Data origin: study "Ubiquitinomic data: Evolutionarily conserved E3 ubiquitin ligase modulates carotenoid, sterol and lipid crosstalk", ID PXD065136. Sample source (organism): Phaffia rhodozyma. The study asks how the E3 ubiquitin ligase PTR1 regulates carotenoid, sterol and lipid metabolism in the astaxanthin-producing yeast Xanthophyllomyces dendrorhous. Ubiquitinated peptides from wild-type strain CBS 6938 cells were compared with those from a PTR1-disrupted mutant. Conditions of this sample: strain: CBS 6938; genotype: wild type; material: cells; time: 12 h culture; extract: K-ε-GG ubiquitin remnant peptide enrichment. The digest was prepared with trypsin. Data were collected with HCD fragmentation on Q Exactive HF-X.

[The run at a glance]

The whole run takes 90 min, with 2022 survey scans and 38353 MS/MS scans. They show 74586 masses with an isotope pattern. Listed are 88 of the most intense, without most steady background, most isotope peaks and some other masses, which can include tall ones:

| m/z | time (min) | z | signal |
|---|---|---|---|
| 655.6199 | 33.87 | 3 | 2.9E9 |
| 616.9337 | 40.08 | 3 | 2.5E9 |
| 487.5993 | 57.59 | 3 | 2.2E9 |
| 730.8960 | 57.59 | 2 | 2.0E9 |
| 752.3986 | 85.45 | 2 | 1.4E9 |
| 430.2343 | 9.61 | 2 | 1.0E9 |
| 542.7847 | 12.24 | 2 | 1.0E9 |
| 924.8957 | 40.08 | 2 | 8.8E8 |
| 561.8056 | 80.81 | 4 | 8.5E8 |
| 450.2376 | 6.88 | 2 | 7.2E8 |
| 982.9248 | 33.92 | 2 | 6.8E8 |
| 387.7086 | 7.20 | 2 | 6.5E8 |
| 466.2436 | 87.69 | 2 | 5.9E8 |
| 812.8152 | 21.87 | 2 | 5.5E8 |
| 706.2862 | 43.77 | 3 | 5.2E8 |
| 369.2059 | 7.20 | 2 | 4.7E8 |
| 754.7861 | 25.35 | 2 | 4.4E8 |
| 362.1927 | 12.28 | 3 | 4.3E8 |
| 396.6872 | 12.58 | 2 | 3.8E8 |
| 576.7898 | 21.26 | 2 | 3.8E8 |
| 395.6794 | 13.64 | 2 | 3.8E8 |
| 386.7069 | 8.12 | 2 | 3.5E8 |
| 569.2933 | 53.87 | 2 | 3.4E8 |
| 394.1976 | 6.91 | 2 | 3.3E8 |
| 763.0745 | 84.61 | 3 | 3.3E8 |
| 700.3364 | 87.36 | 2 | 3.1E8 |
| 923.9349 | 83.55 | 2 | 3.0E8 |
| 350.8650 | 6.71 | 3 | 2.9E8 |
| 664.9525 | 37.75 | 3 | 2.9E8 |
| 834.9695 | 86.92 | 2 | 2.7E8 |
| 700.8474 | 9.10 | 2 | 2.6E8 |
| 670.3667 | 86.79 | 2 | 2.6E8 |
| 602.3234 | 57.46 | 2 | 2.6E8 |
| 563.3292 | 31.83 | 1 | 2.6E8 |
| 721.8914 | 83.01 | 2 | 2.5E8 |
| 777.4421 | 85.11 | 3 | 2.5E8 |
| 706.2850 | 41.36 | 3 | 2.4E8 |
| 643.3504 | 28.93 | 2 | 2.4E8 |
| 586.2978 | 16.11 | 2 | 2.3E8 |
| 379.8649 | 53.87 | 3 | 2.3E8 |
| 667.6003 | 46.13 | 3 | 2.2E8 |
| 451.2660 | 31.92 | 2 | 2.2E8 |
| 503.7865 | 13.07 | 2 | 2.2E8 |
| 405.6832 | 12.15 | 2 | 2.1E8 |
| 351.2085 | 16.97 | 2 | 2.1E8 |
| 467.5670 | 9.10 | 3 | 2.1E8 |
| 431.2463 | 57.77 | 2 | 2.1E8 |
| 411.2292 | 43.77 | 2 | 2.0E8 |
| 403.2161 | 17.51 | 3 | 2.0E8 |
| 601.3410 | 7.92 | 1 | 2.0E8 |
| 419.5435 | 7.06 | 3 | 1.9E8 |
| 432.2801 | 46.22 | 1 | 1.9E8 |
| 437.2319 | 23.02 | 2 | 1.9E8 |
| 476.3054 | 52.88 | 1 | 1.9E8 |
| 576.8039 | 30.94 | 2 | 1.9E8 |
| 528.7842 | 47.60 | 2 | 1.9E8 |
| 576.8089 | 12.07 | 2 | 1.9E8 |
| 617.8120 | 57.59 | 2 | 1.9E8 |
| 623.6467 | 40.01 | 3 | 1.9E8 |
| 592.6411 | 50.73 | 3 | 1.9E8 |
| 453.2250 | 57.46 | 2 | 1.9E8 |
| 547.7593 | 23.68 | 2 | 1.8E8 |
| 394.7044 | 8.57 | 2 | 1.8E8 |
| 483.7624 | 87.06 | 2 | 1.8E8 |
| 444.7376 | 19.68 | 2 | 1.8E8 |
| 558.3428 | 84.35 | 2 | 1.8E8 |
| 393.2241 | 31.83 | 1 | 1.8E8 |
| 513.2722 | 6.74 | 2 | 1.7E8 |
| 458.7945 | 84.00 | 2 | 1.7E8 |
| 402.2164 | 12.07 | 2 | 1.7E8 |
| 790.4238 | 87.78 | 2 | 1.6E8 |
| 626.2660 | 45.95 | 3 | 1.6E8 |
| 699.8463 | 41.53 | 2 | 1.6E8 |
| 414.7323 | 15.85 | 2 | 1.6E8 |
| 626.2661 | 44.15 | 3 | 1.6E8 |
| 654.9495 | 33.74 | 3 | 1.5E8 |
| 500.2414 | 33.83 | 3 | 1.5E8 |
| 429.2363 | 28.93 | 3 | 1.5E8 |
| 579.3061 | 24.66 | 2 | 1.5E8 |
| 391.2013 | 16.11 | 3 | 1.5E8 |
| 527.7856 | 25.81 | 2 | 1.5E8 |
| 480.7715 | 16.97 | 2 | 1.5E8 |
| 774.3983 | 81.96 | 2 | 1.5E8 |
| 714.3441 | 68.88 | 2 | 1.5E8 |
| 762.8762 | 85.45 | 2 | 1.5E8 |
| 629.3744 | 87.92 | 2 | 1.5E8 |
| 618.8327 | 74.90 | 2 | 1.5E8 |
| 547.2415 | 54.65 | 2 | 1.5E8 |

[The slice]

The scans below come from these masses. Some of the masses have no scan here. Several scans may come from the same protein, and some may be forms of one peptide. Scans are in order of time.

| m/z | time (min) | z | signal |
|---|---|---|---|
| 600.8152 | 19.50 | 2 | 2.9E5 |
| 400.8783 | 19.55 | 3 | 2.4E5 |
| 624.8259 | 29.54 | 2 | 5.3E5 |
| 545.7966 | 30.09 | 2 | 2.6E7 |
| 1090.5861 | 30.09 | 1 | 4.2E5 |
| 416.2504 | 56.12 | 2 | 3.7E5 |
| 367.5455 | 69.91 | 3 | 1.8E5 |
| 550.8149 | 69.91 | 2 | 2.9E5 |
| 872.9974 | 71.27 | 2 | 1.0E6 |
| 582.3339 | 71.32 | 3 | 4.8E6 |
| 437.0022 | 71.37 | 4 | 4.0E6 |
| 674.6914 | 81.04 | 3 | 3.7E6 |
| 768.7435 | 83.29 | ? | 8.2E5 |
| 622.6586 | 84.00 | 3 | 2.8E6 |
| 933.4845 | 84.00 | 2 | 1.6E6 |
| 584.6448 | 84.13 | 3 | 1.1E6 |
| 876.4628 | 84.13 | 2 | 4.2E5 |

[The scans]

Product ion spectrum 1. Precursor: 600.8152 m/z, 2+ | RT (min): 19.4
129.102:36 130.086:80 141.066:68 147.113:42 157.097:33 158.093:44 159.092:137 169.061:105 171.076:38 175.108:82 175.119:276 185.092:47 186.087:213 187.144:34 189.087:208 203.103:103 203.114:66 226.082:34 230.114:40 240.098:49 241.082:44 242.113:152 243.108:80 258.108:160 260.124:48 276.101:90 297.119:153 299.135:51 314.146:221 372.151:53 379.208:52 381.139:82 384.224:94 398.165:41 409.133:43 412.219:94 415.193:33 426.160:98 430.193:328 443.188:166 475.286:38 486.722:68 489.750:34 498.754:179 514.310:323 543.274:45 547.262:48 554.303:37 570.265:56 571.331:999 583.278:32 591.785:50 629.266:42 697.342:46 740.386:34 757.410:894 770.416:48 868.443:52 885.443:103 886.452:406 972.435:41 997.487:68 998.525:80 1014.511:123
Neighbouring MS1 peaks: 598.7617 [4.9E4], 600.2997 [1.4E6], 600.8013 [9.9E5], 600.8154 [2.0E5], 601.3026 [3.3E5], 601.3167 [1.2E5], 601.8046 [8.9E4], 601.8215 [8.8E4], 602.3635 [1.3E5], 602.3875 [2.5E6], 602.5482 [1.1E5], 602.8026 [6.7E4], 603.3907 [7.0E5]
Proposed peptide: TTIDSAHTNIK (probable, 90%)
Ion assignments:
m/z 147.113: y1 +K
m/z 475.286: y4 +TNI
m/z 770.416: y7 +SAH
m/z 885.443: y8 +D
m/z 998.525: y9 +I
m/z 203.103: b2 +TT
m/z 129.102: y1-H2O
m/z 130.086: y1-NH3
m/z 185.092: b2-H2O
m/z 175.108: a2

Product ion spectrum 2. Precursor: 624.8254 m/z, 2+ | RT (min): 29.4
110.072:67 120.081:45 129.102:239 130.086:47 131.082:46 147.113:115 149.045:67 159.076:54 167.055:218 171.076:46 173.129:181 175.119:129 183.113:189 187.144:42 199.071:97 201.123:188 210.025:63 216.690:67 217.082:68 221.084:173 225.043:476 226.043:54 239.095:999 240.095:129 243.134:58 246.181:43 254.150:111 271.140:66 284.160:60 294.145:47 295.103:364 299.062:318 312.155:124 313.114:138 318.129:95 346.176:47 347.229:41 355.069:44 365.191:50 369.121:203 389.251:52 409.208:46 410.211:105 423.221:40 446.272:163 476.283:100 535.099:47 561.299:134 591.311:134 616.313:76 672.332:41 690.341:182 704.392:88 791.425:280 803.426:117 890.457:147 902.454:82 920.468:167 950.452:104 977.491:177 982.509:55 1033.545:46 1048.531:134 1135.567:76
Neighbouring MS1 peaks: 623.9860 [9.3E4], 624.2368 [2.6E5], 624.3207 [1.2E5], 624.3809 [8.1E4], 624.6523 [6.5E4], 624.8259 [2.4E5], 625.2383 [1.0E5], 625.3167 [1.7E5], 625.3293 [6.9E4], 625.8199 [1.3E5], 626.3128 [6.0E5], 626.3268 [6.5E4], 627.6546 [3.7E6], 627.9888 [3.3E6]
Proposed peptide: LSASSLEDGK(gg)K (confident, 99%)
Ion assignments:
m/z 147.113: y1 +K
m/z 389.251: y2 +K(gg)
m/z 446.272: y3 +G
m/z 561.299: y4 +D
m/z 690.341: y5 +E
m/z 803.426: y6 +L
m/z 890.457: y7 +S
m/z 977.491: y8 +S
m/z 1048.531: y9 +A
m/z 1135.567: y10 +S
m/z 201.123: b2 +LS
m/z 129.102: y1-H2O
m/z 130.086: y1-NH3
m/z 672.332: y5-H2O
m/z 183.113: b2-H2O
m/z 254.150: b3-H2O
m/z 173.129: a2
m/z 616.313: p-NH3 2+

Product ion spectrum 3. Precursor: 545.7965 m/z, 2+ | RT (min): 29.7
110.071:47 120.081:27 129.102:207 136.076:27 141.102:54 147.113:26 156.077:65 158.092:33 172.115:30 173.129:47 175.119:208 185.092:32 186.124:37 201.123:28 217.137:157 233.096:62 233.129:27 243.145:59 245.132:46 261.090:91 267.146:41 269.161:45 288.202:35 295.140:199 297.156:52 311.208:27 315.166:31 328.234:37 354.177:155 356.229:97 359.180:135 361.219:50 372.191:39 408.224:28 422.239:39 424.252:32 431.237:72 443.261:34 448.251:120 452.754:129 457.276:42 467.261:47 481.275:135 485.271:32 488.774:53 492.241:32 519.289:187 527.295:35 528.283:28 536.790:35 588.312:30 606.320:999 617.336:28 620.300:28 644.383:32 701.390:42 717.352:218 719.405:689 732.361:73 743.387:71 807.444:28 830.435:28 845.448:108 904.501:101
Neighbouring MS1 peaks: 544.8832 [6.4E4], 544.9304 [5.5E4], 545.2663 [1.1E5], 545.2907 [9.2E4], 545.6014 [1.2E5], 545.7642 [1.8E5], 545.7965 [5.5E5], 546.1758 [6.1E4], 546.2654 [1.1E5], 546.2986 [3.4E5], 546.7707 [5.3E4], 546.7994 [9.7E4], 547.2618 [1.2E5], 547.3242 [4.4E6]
Proposed peptide: (ac)-SK(gg)LSASSVR (confident, 99%)
Ion assignments:
m/z 175.119: y1 +R
m/z 361.219: y3 +SV
m/z 448.251: y4 +S
m/z 519.289: y5 +A
m/z 606.320: y6 +S
m/z 719.405: y7 +L
m/z 481.275: y8 2+ +K(gg)
m/z 372.191: b2 +(ac)-SK(gg)
m/z 485.271: b3 +L
m/z 158.092: y1-NH3
m/z 588.312: y6-H2O
m/z 701.390: y7-H2O
m/z 354.177: b2-H2O
m/z 467.261: b3-H2O
m/z 457.276: a3
m/z 536.790: p-H2O 2+
m/z 173.129: LS-CO internal
m/z 201.123: LS internal
m/z 328.234: K(gg)L-CO internal
m/z 356.229: K(gg)L internal
m/z 443.261: K(gg)LS internal

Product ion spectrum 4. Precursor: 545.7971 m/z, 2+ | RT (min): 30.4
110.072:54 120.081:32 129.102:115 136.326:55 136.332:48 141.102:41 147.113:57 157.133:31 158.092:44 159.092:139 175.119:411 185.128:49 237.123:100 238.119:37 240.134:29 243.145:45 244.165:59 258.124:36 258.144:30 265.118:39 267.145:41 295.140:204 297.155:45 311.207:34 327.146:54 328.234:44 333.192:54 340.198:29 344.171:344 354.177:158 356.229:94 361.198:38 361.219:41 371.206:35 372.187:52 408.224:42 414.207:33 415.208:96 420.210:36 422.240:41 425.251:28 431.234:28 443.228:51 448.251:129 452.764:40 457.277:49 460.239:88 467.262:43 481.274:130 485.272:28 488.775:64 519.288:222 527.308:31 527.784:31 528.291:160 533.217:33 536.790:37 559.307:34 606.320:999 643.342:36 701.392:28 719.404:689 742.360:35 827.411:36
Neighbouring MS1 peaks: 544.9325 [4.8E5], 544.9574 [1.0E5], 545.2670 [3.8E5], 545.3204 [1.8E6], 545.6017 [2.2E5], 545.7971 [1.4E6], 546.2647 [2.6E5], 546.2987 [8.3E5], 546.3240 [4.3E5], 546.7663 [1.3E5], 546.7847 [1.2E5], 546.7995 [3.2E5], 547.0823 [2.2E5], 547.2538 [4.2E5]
The same precursor as scan 3. Shared peaks include that scan's b3, y1, y3, y4, y5, y6, y7 and y8 2+.
Proposed peptide: (ac)-SK(gg)LSASSVR (confident, 99%)
Ion assignments:
m/z 175.119: y1 +R
m/z 361.219: y3 +SV
m/z 448.251: y4 +S
m/z 519.288: y5 +A
m/z 606.320: y6 +S
m/z 719.404: y7 +L
m/z 481.274: y8 2+ +K(gg)
m/z 372.187: b2 +(ac)-SK(gg)
m/z 485.272: b3 +L
m/z 643.342: b5 +SA
m/z 158.092: y1-NH3
m/z 701.392: y7-H2O
m/z 354.177: b2-H2O
m/z 467.262: b3-H2O
m/z 457.277: a3
m/z 536.790: p-H2O 2+
m/z 328.234: K(gg)L-CO internal
m/z 356.229: K(gg)L internal
Probable second peptide in the scan: TYMHVPTDK, 2+, precursor 546.26. Ions: y1 147.113, b2 265.118, y4 460.239, b4 533.217, y5 559.307, y7 827.411

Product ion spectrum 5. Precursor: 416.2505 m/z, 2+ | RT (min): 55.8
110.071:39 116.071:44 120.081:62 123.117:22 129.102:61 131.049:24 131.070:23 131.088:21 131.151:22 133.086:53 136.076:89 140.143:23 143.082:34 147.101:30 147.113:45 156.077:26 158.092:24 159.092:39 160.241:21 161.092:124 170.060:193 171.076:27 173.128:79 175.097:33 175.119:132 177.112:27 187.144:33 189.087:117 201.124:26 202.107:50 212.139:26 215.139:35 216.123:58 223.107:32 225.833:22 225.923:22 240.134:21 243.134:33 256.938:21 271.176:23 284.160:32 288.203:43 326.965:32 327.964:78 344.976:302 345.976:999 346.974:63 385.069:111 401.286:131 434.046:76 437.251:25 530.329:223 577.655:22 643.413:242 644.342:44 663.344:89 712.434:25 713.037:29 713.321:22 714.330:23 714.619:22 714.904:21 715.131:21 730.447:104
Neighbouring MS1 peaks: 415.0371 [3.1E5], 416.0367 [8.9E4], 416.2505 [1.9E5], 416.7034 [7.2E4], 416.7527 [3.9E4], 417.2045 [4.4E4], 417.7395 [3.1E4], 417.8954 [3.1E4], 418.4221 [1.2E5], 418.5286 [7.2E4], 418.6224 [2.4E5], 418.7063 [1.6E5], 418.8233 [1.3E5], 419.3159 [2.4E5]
Proposed peptide: TSLEILR (confident, 99%)
Ion assignments:
m/z 175.119: y1 +R
m/z 288.203: y2 +L
m/z 401.286: y3 +I
m/z 530.329: y4 +E
m/z 643.413: y5 +L
m/z 730.447: y6 +S
m/z 189.087: b2 +TS
m/z 158.092: y1-NH3
m/z 271.176: y2-NH3
m/z 712.434: y6-H2O
m/z 171.076: b2-H2O
m/z 284.160: b3-H2O
m/z 161.092: a2

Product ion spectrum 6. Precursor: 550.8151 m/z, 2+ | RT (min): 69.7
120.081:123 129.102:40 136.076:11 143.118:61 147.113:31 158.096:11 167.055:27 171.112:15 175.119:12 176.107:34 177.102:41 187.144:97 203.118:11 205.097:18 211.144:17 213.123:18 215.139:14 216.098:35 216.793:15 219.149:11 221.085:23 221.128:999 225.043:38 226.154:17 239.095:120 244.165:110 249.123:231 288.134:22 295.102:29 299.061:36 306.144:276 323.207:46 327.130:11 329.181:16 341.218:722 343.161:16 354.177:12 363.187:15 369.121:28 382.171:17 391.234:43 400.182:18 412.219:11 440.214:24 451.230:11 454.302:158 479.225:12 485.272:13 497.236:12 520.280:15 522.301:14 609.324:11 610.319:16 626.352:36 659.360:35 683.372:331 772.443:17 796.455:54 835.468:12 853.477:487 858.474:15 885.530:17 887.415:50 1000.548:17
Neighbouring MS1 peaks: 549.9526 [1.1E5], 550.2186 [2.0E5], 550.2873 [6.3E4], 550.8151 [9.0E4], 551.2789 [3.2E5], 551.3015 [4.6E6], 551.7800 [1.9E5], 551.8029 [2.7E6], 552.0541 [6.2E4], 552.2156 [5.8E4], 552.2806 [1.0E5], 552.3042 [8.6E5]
Proposed peptide: SQLLHIFSR (probable, 90%)
Ion assignments:
m/z 175.119: y1 +R
m/z 522.301: y4 +IFS
m/z 659.360: y5 +H
m/z 772.443: y6 +L
m/z 885.530: y7 +L
m/z 216.098: b2 +SQ
m/z 329.181: b3 +L
m/z 120.081: imm F
Probable second peptide in the scan: TFGIGGDLPPK, 2+, precursor 551.30. Ions: y1 147.113, y2 244.165, b2 249.123, b3 306.144, y3 341.218, y4 454.302, y6 626.352, y7 683.372, y8 796.455, y9 853.477, y10 1000.548

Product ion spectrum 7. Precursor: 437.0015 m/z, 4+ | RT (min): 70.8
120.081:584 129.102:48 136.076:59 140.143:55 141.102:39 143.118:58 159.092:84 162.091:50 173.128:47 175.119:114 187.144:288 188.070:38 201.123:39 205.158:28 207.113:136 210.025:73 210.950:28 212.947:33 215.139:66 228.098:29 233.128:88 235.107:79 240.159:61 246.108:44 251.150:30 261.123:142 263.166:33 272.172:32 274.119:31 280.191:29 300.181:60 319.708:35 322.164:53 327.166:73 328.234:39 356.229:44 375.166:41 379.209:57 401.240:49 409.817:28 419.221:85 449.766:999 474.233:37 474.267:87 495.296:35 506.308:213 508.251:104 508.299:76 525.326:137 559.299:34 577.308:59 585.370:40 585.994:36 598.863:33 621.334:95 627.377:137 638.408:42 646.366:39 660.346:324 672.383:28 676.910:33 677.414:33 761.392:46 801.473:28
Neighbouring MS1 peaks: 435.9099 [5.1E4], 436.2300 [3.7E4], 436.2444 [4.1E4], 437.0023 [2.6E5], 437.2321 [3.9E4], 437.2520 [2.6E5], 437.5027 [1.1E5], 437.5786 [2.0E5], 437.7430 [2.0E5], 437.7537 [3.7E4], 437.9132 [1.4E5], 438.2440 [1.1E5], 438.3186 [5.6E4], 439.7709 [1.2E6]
Proposed peptide: FSGTVK(gg)LPYIPRPR (confident, 99%)
Ion assignments:
m/z 175.119: y1 +R
m/z 272.172: y2 +P
m/z 525.326: y4 +PR
m/z 263.166: y4 2+
m/z 638.408: y5 +I
m/z 319.708: y5 2+
m/z 801.473: y6 +Y
m/z 401.240: y6 2+
m/z 449.766: y7 2+ +P
m/z 300.181: y7 3+
m/z 506.308: y8 2+ +L
m/z 627.377: y9 2+ +K(gg)
m/z 676.910: y10 2+ +V
m/z 235.107: b2 +FS
m/z 508.299: y4-NH3
m/z 274.119: b3-H2O
m/z 375.166: b4-H2O
m/z 474.233: b5-H2O
m/z 207.113: a2
m/z 173.128: TV-CO internal
m/z 201.123: TV internal
m/z 228.098: SGT-H2O internal
m/z 233.128: PY-CO internal
m/z 246.108: SGT internal
m/z 261.123: PY internal
m/z 328.234: K(gg)L-CO internal
m/z 356.229: K(gg)L internal
m/z 120.081: imm F
m/z 136.076: imm Y
m/z 677.414: y10 2+ iso1

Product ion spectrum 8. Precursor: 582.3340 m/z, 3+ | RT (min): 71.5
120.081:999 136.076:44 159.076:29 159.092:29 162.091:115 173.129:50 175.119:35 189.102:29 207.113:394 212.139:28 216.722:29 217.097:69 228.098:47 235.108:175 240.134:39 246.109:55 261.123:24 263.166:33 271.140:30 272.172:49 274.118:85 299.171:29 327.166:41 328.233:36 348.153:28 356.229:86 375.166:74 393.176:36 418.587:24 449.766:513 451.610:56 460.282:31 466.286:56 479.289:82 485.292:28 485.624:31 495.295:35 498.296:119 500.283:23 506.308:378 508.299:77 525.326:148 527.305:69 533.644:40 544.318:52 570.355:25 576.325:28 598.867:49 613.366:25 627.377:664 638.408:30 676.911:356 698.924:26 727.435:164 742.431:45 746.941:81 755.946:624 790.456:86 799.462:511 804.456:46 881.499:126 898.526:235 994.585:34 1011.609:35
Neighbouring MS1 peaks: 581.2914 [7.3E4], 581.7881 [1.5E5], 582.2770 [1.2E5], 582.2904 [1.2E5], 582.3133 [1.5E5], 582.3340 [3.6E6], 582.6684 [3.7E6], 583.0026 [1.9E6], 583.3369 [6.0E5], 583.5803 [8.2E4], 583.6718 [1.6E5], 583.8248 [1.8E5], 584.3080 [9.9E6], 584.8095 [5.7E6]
Same neutral mass as scan 7, in a different charge state. The peaks in common include scan 7's y2, y4, y4 2+, y5, y7 2+, y8 2+, y9 2+ and y10 2+.
Proposed peptide: FSGTVK(gg)LPYIPRPR (confident, 99%)
Ion assignments:
m/z 175.119: y1 +R
m/z 272.172: y2 +P
m/z 525.326: y4 +PR
m/z 263.166: y4 2+
m/z 638.408: y5 +I
m/z 898.526: y7 +PY
m/z 449.766: y7 2+
m/z 1011.609: y8 +L
m/z 506.308: y8 2+
m/z 627.377: y9 2+ +K(gg)
m/z 676.911: y10 2+ +V
m/z 727.435: y11 2+ +T
m/z 485.292: y11 3+
m/z 755.946: y12 2+ +G
m/z 799.462: y13 2+ +S
m/z 235.108: b2 +FS
m/z 393.176: b4 +GT
m/z 508.299: y4-NH3
m/z 881.499: y7-NH3
m/z 994.585: y8-NH3
m/z 746.941: y12-H2O 2+
m/z 790.456: y13-H2O 2+
m/z 217.097: b2-H2O
m/z 274.118: b3-H2O
m/z 375.166: b4-H2O
m/z 207.113: a2
m/z 576.325: p-H2O 3+
m/z 159.076: GT internal
m/z 228.098: SGT-H2O internal
m/z 246.109: SGT internal
m/z 261.123: PY internal
m/z 328.233: K(gg)L-CO internal
m/z 356.229: K(gg)L internal
m/z 500.283: GTVK(gg) internal
m/z 120.081: imm F
m/z 136.076: imm Y
m/z 485.624: y11 3+ iso1

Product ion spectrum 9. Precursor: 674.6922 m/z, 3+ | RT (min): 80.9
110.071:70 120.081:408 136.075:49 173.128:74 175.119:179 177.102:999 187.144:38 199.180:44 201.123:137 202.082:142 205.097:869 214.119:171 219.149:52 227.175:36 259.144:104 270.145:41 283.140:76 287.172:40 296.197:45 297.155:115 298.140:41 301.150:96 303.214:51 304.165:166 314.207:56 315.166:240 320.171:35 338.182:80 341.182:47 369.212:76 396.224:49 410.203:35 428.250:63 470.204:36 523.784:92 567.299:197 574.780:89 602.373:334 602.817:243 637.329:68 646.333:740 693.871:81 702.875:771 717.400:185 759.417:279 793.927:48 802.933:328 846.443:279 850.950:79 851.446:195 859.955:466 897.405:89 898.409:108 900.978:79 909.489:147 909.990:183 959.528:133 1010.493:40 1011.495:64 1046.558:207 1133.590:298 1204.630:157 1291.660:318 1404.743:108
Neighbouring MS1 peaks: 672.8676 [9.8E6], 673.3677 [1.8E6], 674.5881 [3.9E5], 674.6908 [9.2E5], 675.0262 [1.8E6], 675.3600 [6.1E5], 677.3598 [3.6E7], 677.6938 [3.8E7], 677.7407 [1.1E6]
Proposed peptide: GFVNSLLSASSLEDGK(gg)KR (probable, 95%)
Ion assignments:
m/z 175.119: y1 +R
m/z 303.214: y2 +K
m/z 602.373: y4 +GK(gg)
m/z 717.400: y5 +D
m/z 846.443: y6 +E
m/z 959.528: y7 +L
m/z 1046.558: y8 +S
m/z 523.784: y8 2+
m/z 1133.590: y9 +S
m/z 567.299: y9 2+
m/z 1204.630: y10 +A
m/z 602.817: y10 2+
m/z 1291.660: y11 +S
m/z 646.333: y11 2+
m/z 1404.743: y12 +L
m/z 702.875: y12 2+
m/z 759.417: y13 2+ +L
m/z 802.933: y14 2+ +S
m/z 859.955: y15 2+ +N
m/z 909.489: y16 2+ +V
m/z 205.097: b2 +GF
m/z 304.165: b3 +V
m/z 637.329: y11-H2O 2+
m/z 693.871: y12-H2O 2+
m/z 793.927: y14-H2O 2+
m/z 850.950: y15-H2O 2+
m/z 851.446: y15-NH3 2+
m/z 900.978: y16-NH3 2+
m/z 177.102: a2
m/z 173.128: SL-CO internal
m/z 199.180: LL-CO internal
m/z 201.123: SL internal
m/z 202.082: NS internal
m/z 214.119: VN internal
m/z 227.175: LL internal
m/z 283.140: VNS-H2O internal
m/z 296.197: SLL-H2O internal
m/z 297.155: NSL-H2O internal
m/z 301.150: VNS internal
m/z 314.207: SLL internal
m/z 315.166: NSL internal
m/z 428.250: NSLL internal
m/z 120.081: imm F
m/z 909.990: y16 2+ iso1

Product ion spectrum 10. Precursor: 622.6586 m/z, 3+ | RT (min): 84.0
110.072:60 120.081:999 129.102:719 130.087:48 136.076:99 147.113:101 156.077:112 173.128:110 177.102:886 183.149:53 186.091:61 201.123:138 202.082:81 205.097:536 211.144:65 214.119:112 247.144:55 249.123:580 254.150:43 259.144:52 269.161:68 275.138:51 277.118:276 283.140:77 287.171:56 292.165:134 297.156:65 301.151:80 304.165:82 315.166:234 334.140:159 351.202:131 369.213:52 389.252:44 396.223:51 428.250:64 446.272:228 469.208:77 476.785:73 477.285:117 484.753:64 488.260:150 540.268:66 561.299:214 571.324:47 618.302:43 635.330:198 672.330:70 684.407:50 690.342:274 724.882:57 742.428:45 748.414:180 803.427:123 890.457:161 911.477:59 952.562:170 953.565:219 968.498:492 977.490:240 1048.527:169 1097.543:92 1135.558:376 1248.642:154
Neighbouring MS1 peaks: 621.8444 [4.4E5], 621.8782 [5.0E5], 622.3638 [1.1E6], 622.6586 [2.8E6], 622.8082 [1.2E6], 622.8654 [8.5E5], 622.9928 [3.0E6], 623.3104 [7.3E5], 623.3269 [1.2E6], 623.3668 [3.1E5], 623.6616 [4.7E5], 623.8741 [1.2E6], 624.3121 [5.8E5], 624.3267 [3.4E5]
Relative to scan 9, this peptide measures about 156.10 Da lighter. Shared peaks include scan 9's b2 and b3. Moved by the same mass: that scan's y2 to 147.113 (y1 here), y4 to 446.272 (y3 here), y5 to 561.299 (y4 here), y6 to 690.342 (y5 here), y7 to 803.427 (y6 here).
Proposed peptide: GFVNSLLSASSLEDGK(gg)K (confident, 99%)
Ion assignments:
m/z 147.113: y1 +K
m/z 389.252: y2 +K(gg)
m/z 446.272: y3 +G
m/z 561.299: y4 +D
m/z 690.342: y5 +E
m/z 803.427: y6 +L
m/z 890.457: y7 +S
m/z 977.490: y8 +S
m/z 1048.527: y9 +A
m/z 1135.558: y10 +S
m/z 1248.642: y11 +L
m/z 724.882: y13 2+ +SL
m/z 205.097: b2 +GF
m/z 304.165: b3 +V
m/z 129.102: y1-H2O
m/z 130.087: y1-NH3
m/z 672.330: y5-H2O
m/z 177.102: a2
m/z 173.128: SL-CO internal
m/z 201.123: SL internal
m/z 202.082: NS internal
m/z 214.119: VN internal
m/z 247.144: FV internal
m/z 283.140: VNS-H2O internal
m/z 297.156: NSL-H2O internal
m/z 301.151: VNS internal
m/z 315.166: NSL internal
m/z 428.250: NSLL internal
m/z 120.081: imm F

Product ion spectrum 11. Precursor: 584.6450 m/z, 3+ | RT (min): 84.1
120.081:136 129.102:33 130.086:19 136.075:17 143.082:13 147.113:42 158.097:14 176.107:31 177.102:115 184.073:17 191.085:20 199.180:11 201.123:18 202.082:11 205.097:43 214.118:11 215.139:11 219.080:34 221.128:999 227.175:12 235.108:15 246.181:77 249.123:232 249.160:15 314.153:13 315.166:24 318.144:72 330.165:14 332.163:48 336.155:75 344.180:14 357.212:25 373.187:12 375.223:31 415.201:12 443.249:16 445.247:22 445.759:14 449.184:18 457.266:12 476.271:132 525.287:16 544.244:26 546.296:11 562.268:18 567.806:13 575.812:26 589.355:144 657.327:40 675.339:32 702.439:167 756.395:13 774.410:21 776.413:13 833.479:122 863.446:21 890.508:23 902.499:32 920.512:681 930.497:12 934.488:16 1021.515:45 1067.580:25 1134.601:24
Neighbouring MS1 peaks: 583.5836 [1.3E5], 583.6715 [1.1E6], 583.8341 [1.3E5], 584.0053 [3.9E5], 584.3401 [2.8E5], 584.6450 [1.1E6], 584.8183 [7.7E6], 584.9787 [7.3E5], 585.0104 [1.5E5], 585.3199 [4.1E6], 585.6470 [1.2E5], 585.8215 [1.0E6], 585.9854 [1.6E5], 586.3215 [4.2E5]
Against scan 10, this peptide measures about 114.04 Da lighter. Shared peaks include scan 10's b2 and y1. Shifted by that mass: scan 10's y7 to 776.413, y8 to 863.446, y9 to 934.488, y10 to 1021.515, y11 to 1134.601.
Proposed peptide: GFVNSLLSASSLEDGKK (probable, 90%)
Ion assignments:
m/z 147.113: y1 +K
m/z 776.413: y7
m/z 863.446: y8 +S
m/z 934.488: y9 +A
m/z 1021.515: y10 +S
m/z 1134.601: y11 +L
m/z 567.806: y11 2+
m/z 774.410: y15 2+
m/z 205.097: b2 +GF
m/z 129.102: y1-H2O
m/z 130.086: y1-NH3
m/z 177.102: a2
m/z 120.081: imm F
Probable second peptide in the scan: TFSMLITEVK, 2+, precursor 584.82. Ions: y2 246.181, b2 249.123, b3 336.155, y3 375.223, y4 476.271, y5 589.355, y6 702.439, y7 833.479, y8 920.512, y9 1067.580

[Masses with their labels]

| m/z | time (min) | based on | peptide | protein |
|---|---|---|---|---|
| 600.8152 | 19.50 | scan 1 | TTIDSAHTNIK | Conserved oligomeric Golgi complex subunit 4 (A0A0F7SR82) |
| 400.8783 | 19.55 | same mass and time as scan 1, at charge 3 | TTIDSAHTNIK | Conserved oligomeric Golgi complex subunit 4 (A0A0F7SR82) |
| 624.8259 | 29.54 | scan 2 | LSASSLEDGK(gg)K | Ribosomal protein (A0A0F7SE76) |
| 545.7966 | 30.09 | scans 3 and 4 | (ac)-SK(gg)LSASSVR | Ribosomal protein (A0A0F7SE76) |
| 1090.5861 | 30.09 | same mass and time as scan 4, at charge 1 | (ac)-SK(gg)LSASSVR | Ribosomal protein (A0A0F7SE76) |
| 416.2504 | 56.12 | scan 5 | TSLEILR | Conserved oligomeric Golgi complex subunit 4 (A0A0F7SR82) |
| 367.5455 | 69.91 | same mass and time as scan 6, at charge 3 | SQLLHIFSR | Conserved oligomeric Golgi complex subunit 4 (A0A0F7SR82) |
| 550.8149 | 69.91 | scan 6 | SQLLHIFSR | Conserved oligomeric Golgi complex subunit 4 (A0A0F7SR82) |
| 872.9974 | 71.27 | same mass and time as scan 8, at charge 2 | FSGTVK(gg)LPYIPRPR | Ribosomal protein (A0A0F7SE76) |
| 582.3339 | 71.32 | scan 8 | FSGTVK(gg)LPYIPRPR | Ribosomal protein (A0A0F7SE76) |
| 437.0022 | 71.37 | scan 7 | FSGTVK(gg)LPYIPRPR | Ribosomal protein (A0A0F7SE76) |
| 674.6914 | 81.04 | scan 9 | GFVNSLLSASSLEDGK(gg)KR | Ribosomal protein (A0A0F7SE76) |
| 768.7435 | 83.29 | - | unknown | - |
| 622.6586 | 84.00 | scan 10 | GFVNSLLSASSLEDGK(gg)K | Ribosomal protein (A0A0F7SE76) |
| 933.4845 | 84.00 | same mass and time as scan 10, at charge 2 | GFVNSLLSASSLEDGK(gg)K | Ribosomal protein (A0A0F7SE76) |
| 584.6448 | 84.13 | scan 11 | GFVNSLLSASSLEDGKK | Ribosomal protein (A0A0F7SE76) |
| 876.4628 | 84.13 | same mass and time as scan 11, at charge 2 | GFVNSLLSASSLEDGKK | Ribosomal protein (A0A0F7SE76) |

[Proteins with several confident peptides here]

- Scans 1, 5 and 6: 3 peptides of Conserved oligomeric Golgi complex subunit 4 (A0A0F7SR82, Phaffia rhodozyma). These scans cover residues 55-65, 146-152 and 205-213 of its 832 residues.
- Scans 2, 3, 4, 7, 8, 9, 10 and 11: 5 peptides of Ribosomal protein (A0A0F7SE76, Phaffia rhodozyma). These scans cover residues 2-28 and 51-64 of its 219 residues.